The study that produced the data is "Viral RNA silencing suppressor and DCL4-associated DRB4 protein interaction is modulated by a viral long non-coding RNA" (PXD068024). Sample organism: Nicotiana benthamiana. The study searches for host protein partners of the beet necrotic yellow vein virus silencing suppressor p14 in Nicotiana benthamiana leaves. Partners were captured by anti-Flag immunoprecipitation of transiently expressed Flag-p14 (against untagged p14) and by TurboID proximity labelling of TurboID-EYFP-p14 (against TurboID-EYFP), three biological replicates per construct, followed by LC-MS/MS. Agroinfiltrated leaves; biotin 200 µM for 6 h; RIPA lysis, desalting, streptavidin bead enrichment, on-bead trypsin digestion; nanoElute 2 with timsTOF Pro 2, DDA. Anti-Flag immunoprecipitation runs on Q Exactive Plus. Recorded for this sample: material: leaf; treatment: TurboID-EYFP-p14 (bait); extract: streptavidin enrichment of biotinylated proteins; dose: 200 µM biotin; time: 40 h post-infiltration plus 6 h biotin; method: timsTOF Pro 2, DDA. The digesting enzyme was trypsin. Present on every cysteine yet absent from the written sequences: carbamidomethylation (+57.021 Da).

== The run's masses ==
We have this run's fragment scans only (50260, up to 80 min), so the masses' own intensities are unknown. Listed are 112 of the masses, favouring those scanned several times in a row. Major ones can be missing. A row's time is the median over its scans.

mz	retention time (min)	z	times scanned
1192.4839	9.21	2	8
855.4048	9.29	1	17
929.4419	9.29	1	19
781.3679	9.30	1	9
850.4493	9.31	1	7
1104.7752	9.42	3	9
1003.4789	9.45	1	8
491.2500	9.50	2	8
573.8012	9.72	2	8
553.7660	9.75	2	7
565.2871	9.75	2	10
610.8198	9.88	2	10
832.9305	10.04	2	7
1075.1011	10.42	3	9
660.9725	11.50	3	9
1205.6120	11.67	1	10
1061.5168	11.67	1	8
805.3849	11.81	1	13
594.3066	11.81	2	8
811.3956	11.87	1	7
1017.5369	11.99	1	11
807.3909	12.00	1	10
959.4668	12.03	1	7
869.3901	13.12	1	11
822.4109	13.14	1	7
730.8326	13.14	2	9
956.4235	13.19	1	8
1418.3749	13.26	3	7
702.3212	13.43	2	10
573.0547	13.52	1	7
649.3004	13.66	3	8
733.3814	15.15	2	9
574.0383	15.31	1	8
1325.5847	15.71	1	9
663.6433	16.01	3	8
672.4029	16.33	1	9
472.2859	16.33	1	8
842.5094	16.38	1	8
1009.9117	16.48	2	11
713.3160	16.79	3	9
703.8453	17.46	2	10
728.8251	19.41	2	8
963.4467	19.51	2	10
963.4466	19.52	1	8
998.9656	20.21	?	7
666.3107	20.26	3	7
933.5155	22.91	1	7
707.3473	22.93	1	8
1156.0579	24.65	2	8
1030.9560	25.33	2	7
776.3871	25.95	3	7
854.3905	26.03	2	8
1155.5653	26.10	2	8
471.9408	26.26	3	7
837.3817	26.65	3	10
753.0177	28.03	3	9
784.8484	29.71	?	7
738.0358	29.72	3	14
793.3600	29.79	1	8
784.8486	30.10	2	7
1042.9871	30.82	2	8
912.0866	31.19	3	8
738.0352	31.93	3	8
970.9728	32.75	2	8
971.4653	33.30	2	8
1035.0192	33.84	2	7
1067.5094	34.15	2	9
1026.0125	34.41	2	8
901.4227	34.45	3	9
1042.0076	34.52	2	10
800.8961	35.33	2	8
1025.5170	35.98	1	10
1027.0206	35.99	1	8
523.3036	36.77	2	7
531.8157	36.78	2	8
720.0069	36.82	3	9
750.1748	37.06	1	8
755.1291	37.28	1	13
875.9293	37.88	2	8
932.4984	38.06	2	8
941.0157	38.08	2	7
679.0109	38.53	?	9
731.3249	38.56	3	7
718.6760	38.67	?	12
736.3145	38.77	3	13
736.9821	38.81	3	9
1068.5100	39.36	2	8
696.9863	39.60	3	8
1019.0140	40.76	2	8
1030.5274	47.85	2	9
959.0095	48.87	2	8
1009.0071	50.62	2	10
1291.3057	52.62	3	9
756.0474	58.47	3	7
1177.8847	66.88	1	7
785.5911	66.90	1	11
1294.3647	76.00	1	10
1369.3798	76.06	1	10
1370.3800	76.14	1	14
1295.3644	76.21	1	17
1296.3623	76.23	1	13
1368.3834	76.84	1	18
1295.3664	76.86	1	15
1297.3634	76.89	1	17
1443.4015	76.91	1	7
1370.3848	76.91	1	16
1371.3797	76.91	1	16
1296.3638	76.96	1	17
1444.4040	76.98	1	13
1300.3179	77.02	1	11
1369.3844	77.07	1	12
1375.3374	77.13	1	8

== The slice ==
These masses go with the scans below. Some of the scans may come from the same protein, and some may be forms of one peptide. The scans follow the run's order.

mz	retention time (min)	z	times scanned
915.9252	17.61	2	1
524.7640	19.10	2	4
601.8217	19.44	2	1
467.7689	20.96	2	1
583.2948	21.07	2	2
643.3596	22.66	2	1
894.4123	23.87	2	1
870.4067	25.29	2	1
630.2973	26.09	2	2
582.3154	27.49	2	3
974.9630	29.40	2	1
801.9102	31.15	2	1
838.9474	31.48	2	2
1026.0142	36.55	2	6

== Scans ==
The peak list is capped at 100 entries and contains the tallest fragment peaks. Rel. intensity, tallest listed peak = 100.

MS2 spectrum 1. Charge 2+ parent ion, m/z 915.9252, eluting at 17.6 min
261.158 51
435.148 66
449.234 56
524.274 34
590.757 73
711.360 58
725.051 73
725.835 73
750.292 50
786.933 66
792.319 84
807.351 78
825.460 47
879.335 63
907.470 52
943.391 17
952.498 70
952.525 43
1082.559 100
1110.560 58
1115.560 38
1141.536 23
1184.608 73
Peak assignments: 261.158 y(2) +NK | 449.234 y(4) +TS | 711.360 y(6) +YV | 952.498 y(9) +GAI | 435.148 b(4) | 750.292 b(7) +VTD | 879.335 b(8) +E | 943.391 b(10)-CH4SO
Rank 1: SAEM(ox)VTDEGAIYVTSNK (0.90)

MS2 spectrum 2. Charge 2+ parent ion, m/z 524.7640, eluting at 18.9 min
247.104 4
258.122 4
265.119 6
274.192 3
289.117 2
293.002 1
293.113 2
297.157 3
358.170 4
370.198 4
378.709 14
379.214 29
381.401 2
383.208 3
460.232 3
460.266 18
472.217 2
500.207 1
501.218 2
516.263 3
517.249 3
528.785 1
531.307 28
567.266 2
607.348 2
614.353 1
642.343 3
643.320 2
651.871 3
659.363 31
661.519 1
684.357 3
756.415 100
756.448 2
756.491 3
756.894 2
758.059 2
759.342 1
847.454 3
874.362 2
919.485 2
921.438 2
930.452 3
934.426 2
Peak assignments: none
Rank 1: no reliable match

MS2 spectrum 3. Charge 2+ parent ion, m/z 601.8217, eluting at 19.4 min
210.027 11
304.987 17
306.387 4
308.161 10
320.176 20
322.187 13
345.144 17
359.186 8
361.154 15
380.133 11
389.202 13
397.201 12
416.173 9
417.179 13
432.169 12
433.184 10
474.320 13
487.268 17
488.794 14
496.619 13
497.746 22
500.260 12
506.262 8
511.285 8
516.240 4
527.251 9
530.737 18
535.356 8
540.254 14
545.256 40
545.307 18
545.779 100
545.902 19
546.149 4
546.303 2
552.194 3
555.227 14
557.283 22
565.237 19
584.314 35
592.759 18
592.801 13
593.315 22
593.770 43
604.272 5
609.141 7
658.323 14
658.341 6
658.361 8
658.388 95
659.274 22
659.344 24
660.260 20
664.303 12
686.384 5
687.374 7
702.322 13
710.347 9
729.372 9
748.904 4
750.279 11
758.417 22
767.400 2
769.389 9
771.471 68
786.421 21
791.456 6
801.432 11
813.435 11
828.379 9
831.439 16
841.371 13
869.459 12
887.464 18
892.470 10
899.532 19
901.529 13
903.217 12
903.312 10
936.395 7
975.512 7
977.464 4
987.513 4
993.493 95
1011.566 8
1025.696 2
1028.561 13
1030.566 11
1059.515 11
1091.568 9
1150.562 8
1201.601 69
Peak assignments: 545.307 y(4) | 658.388 y(5) +L | 771.471 y(6) +I | 899.532 y(7) +Q | 432.169 b(4) | 545.256 b(5) +I | 658.341 b(6) +L | 527.251 b(5)-H2O | 593.315 precursor-NH3^2
Rank 1: SSEQILEIQR (0.85)

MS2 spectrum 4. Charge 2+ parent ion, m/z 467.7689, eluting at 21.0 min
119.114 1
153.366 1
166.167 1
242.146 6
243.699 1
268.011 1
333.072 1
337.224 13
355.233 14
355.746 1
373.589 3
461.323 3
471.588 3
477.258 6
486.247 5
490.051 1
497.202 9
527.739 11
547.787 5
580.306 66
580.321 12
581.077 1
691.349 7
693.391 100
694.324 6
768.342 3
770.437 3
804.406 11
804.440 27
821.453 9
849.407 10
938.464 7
Peak assignments: 580.306 y(4) | 693.391 y(5) +I | 821.453 y(6) +Q | 242.146 b(2) +IQ | 355.233 b(3) +I | 337.224 b(3)-H2O
Rank 1: IQILYER (0.70)

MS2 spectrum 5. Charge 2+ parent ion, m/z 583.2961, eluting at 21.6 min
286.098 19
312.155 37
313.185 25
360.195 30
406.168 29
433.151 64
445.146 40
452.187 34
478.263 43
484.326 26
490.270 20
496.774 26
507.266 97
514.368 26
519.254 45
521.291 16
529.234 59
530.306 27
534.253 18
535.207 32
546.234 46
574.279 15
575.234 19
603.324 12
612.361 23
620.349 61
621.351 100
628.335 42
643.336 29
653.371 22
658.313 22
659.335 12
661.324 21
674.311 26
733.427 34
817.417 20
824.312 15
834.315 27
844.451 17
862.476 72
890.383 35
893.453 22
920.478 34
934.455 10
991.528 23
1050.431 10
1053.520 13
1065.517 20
Peak assignments: 360.195 y(3) +QGR | 507.266 y(4) +F | 620.349 y(5) +I | 733.427 y(6) +L | 862.476 y(7) +E | 991.528 y(8) +E | 433.151 b(4) | 546.234 b(5) +L | 659.335 b(6) +I | 934.455 b(8) +FQ | 603.324 y(5)-NH3 | 844.451 y(7)-H2O | 286.098 b(3)-H2O
Rank 1: SSEELIFQGR (0.99)

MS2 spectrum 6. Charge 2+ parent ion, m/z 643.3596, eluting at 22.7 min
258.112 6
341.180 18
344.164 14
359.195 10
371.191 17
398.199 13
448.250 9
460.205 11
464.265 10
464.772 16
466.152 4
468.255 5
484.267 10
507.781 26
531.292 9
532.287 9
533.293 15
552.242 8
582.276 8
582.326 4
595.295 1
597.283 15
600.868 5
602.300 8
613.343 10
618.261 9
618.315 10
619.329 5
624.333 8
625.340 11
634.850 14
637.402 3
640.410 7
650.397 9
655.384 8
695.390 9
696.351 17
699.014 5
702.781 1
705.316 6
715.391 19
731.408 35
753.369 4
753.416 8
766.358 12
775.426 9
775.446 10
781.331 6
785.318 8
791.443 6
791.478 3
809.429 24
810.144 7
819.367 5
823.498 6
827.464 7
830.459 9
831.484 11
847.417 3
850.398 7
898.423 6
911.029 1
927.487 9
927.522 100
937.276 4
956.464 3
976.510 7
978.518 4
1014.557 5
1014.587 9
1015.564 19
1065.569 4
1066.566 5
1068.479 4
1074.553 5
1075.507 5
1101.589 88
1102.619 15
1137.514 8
Peak assignments: 531.292 y(5) | 618.315 y(6) +S | 731.408 y(7) +I | 830.459 y(8) +V | 927.522 y(9) +P | 464.265 y(9)^2 | 1014.557 y(10) +S | 507.781 y(10)^2 | 1101.589 y(11) +S | 359.195 b(4) | 341.180 b(4)-H2O | 650.397 b(7)-H2O | 634.850 precursor-NH3^2 | 371.191 internal-SSPV
Rank 1: AISSPVISAVGER (0.99)
Further peaks fit a co-eluting peptide: AGAEM(ox)LVMAYGR [z=2] - 597.283 y(5) | 696.351 y(6) | 809.429 y(7) | 819.367 b(8) | 956.464 y(8)

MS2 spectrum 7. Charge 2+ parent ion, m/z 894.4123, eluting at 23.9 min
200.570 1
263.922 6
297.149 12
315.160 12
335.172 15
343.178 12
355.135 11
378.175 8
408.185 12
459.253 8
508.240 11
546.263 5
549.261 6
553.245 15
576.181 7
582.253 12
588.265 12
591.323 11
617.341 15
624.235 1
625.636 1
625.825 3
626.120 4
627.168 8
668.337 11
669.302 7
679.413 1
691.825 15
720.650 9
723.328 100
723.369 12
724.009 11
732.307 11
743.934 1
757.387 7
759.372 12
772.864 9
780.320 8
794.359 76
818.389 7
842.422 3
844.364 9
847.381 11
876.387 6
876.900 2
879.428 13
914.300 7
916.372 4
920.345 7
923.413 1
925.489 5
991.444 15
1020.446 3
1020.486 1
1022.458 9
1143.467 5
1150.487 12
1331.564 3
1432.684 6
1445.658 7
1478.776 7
Peak assignments: none
Rank 1: unknown

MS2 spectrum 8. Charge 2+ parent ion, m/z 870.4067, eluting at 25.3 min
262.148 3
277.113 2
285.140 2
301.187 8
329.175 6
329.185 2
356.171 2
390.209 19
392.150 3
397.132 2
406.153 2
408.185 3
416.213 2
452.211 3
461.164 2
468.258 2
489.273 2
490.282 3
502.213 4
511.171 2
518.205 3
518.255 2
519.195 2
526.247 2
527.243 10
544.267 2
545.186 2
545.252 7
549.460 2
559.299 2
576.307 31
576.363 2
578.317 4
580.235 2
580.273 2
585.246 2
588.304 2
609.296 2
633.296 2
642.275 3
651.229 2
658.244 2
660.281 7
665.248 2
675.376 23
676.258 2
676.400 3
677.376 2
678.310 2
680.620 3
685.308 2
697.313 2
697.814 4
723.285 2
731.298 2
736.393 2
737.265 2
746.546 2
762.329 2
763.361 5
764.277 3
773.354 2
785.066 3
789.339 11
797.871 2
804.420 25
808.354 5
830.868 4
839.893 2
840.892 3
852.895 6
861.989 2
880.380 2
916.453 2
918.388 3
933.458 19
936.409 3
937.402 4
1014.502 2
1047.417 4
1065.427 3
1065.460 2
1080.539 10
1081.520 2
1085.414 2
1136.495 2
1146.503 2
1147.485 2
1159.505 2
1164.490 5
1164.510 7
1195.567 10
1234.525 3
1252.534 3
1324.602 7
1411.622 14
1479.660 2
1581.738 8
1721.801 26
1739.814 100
Peak assignments: 262.148 y(2) +SR | 390.209 y(3) +Q | 489.273 y(4) +V | 576.307 y(5) +S | 675.376 y(6) +V | 804.420 y(7) +E | 933.458 y(8) +E | 1080.539 y(9) +F | 1195.567 y(10) +D | 1324.602 y(11) +E | 1411.622 y(12) +S | 1581.738 y(14) +GL | 329.185 b(4) | 416.213 b(5) +S | 545.252 b(6) +E | 660.281 b(7) +D | 936.409 b(9) +FE | 1065.427 b(10) +E | 1164.510 b(11) +V | 916.453 y(8)-NH3 | 697.313 y(12)-H2O^2 | 697.814 y(12)-NH3^2 | 527.243 b(6)-H2O | 642.275 b(7)-H2O | 789.339 b(8)-H2O | 918.388 b(9)-H2O | 1047.417 b(10)-H2O | 1146.503 b(11)-H2O | 301.187 a(4) | 1739.814 precursor
Rank 1: GTGLSEDFEEVSVQSR (0.99)

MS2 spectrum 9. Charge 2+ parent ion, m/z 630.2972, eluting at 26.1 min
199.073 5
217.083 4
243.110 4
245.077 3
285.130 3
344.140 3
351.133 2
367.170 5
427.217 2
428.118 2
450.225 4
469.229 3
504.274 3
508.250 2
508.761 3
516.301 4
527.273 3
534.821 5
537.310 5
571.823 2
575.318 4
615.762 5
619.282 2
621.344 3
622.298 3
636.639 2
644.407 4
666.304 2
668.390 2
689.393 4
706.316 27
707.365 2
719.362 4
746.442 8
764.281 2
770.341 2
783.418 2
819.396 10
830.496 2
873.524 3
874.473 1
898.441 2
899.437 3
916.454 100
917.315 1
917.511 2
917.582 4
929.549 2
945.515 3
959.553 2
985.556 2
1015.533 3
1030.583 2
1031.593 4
Peak assignments: 619.282 y(4) | 706.316 y(5) +S | 819.396 y(6) +L | 916.454 y(7) +P | 1015.533 y(8) +V | 245.077 b(2) +DE | 344.140 b(3) +V | 898.441 y(7)-H2O | 899.437 y(7)-NH3 | 450.225 y(7)-NH3^2 | 217.083 a(2) | 427.217 internal-PLSE
Rank 1: DEVPLSEWER (0.99)

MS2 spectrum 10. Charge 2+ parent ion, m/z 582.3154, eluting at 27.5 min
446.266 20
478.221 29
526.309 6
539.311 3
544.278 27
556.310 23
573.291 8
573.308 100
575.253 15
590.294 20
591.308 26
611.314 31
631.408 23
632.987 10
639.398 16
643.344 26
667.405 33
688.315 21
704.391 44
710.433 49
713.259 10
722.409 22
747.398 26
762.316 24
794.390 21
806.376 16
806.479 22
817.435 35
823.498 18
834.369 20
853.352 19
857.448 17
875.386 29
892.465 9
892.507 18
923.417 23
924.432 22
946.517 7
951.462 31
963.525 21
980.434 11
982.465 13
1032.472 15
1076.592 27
Peak assignments: 478.221 y(4) | 591.308 y(5) +L | 704.391 y(6) +L | 892.465 y(8) +ST | 963.525 y(9) +A | 1076.592 y(10) +I | 573.291 y(5)-H2O | 573.308 precursor-H2O^2
Rank 1: SIASTLLSESR (0.90)

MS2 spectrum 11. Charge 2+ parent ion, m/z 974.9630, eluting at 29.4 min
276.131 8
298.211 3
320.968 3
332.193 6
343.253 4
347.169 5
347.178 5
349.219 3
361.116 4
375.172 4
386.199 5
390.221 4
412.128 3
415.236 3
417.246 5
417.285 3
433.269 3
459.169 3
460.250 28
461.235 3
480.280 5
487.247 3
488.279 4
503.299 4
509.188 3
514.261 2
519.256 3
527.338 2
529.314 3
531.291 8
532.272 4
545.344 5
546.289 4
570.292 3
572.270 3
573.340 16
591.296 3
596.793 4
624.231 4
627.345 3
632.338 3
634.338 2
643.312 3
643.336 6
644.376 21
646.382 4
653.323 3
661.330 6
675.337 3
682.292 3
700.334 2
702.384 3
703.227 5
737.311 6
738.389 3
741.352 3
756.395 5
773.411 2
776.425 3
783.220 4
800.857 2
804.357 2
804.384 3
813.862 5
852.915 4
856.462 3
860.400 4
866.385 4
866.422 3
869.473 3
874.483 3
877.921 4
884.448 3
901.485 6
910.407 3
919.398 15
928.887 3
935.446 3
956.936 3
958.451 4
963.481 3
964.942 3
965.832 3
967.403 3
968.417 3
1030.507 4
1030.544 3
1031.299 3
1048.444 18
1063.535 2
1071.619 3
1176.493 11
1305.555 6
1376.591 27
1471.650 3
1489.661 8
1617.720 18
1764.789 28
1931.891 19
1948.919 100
Peak assignments: 417.246 y(3) +LER | 546.289 y(4) +E | 675.337 y(5) +E | 804.384 y(6) +E | 919.398 y(7) +D | 1048.444 y(8) +E | 1176.493 y(9) +Q | 1305.555 y(10) +E | 1376.591 y(11) +A | 1489.661 y(12) +L | 1617.720 y(13) +Q | 1764.789 y(14) +F | 332.193 b(3) +IAF | 460.250 b(4) +Q | 573.340 b(5) +L | 644.376 b(6) +A | 773.411 b(7) +E | 901.485 b(8) +Q | 1030.507 b(9) +E | 1471.650 y(12)-H2O | 800.857 y(13)-NH3^2 | 627.345 b(6)-NH3 | 756.395 b(7)-NH3 | 884.448 b(8)-NH3 | 545.344 a(5) | 1948.919 precursor | 347.169 internal-AFQ
Rank 1: IAFQLAEQEDEEELER (0.99)

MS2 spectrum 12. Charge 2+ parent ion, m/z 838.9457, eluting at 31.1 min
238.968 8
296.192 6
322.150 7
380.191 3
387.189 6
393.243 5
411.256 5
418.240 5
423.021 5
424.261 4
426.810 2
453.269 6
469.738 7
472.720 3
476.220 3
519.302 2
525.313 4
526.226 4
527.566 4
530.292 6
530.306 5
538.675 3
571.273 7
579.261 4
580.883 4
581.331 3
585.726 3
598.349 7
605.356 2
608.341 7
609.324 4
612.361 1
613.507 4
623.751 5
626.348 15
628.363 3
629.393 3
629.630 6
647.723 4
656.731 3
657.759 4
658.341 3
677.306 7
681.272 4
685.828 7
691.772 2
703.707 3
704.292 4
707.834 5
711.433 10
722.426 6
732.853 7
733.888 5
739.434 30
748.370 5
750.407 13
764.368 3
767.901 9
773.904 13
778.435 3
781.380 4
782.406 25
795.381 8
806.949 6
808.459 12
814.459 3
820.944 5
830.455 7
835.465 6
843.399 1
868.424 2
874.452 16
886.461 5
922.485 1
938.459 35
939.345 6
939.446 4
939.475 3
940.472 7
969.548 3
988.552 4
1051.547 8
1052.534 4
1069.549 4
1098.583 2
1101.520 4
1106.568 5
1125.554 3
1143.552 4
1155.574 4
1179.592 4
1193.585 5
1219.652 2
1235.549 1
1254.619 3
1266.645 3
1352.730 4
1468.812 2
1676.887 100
Peak assignments: 938.459 y(8) | 469.738 y(8)^2 | 1051.547 y(9) +L | 1179.592 y(10) +Q | 1266.645 y(11) +S | 733.888 y(13)^2 +LS | 782.406 y(14)^2 +P | 411.256 b(4) | 626.348 b(6) +SQ | 739.434 b(7) +L | 1155.574 b(11) | 1254.619 b(12) +V | 750.407 y(14)-CH4SO^2 | 773.904 y(14)-NH3^2 | 393.243 b(4)-H2O | 608.341 b(6)-H2O | 609.324 b(6)-NH3 | 806.949 precursor-CH4SO^2 | 1676.887 precursor
Rank 1: IPLSSQLPGDM(ox)VYIK (0.98)

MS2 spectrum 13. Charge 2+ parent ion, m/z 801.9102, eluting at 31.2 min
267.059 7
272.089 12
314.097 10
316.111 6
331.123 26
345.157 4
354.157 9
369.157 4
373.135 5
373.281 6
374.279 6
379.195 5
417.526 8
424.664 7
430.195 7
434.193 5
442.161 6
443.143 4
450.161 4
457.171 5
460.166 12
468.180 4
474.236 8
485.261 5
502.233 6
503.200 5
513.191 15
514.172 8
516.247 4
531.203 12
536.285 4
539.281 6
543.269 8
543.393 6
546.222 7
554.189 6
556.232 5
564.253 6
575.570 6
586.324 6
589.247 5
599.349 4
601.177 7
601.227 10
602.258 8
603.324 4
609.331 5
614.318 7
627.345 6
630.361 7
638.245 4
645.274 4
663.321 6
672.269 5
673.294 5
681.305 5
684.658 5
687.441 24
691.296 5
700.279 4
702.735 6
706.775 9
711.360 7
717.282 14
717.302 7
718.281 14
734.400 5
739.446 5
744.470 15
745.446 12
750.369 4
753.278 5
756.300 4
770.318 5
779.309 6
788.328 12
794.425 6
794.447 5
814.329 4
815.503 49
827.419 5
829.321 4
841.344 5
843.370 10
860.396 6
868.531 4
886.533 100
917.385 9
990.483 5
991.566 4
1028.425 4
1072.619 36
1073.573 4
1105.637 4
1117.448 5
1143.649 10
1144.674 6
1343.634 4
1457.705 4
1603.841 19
Peak assignments: 373.281 y(3) +LLK | 543.393 y(5) +GI | 687.441 y(7) +GS | 744.470 y(8) +G | 815.503 y(9) +A | 886.533 y(10) +A | 1072.619 y(11) +W | 1143.649 y(12) +A | 331.123 b(3) +SQD | 460.166 b(4) +E | 531.203 b(5) +A | 717.282 b(6) +W | 788.328 b(7) +A | 1117.448 b(12) | 1343.634 b(14) +IL | 868.531 y(10)-H2O | 314.097 b(3)-NH3 | 442.161 b(4)-H2O | 443.143 b(4)-NH3 | 513.191 b(5)-H2O | 514.172 b(5)-NH3 | 770.318 b(7)-H2O | 841.344 b(8)-H2O | 373.135 internal-QDE
Rank 1: SQDEAWAAGGSGILLK (0.99)

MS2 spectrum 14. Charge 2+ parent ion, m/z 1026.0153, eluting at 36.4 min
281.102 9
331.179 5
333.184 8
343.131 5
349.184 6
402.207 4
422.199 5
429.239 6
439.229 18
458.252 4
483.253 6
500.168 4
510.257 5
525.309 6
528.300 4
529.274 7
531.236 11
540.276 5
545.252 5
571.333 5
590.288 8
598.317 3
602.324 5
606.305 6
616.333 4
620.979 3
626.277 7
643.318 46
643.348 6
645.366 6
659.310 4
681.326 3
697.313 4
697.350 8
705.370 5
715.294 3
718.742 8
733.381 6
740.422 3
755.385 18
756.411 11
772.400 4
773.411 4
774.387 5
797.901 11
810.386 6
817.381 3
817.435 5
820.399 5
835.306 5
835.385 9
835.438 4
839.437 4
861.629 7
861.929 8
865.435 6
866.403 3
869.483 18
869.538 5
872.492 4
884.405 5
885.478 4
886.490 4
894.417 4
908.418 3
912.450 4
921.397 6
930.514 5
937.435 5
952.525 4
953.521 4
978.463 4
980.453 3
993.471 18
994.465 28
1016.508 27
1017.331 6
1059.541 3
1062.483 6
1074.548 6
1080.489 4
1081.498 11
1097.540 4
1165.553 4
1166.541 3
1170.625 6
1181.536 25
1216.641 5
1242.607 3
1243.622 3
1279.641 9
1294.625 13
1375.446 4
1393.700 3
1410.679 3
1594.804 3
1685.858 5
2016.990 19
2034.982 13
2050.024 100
Peak assignments: none
Rank 1: no confident match

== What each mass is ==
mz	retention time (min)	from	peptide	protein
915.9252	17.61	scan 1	SAEM(ox)VTDEGAIYVTSNK	Photosystem II stability/assembly factor (A0A1U7VZ06)
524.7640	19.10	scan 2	unknown	-
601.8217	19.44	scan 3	SSEQILEIQR	L-arabinokinase isoform X1 (A0AC58TZX0)
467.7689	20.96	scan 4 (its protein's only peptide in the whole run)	IQILYER (uncertain)	Squamous cell carcinoma antigen recognized by T-cells 3 isoform X1 (A0A1U7VKC1), if the peptide is right (rests on one peptide)
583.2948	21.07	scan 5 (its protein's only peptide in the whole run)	SSEELIFQGR	Uncharacterized protein LOC104215747 (A0A1U7V714) (rests on one peptide)
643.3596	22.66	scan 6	AISSPVISAVGER	Cullin-associated NEDD8-dissociated protein 1 (A0A1U7VL03)
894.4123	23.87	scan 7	unknown	-
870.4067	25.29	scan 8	GTGLSEDFEEVSVQSR	Photosystem II stability/assembly factor (A0A1U7VZ06)
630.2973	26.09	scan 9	DEVPLSEWER	Photosystem II stability/assembly factor (A0A1U7VZ06)
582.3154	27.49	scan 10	SIASTLLSESR	L-arabinokinase isoform X1 (A0AC58TZX0)
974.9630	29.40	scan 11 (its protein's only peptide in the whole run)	IAFQLAEQEDEEELER	Serine/threonine-protein kinase PRP4 homolog (A0A1U7W7H2) (rests on one peptide)
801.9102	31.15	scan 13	SQDEAWAAGGSGILLK	Photosystem II stability/assembly factor (A0A1U7VZ06)
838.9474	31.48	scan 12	IPLSSQLPGDM(ox)VYIK	Photosystem II stability/assembly factor (A0A1U7VZ06)
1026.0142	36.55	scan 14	unknown	-

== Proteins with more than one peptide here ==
- Scans 1, 8, 9, 12 and 13: 5 peptides of Photosystem II stability/assembly factor (LOC104218441, A0A1U7VZ06, Nicotiana sylvestris). These scans cover residues 72-81, 173-187, 193-209, 310-325 and 336-351 of its 397 residues.
- Scans 3 and 10: 2 peptides of L-arabinokinase isoform X1 (LOC107799186, A0AC58TZX0, Nicotiana tabacum). These scans cover residues 755-765 and 940-949 of its 986 residues.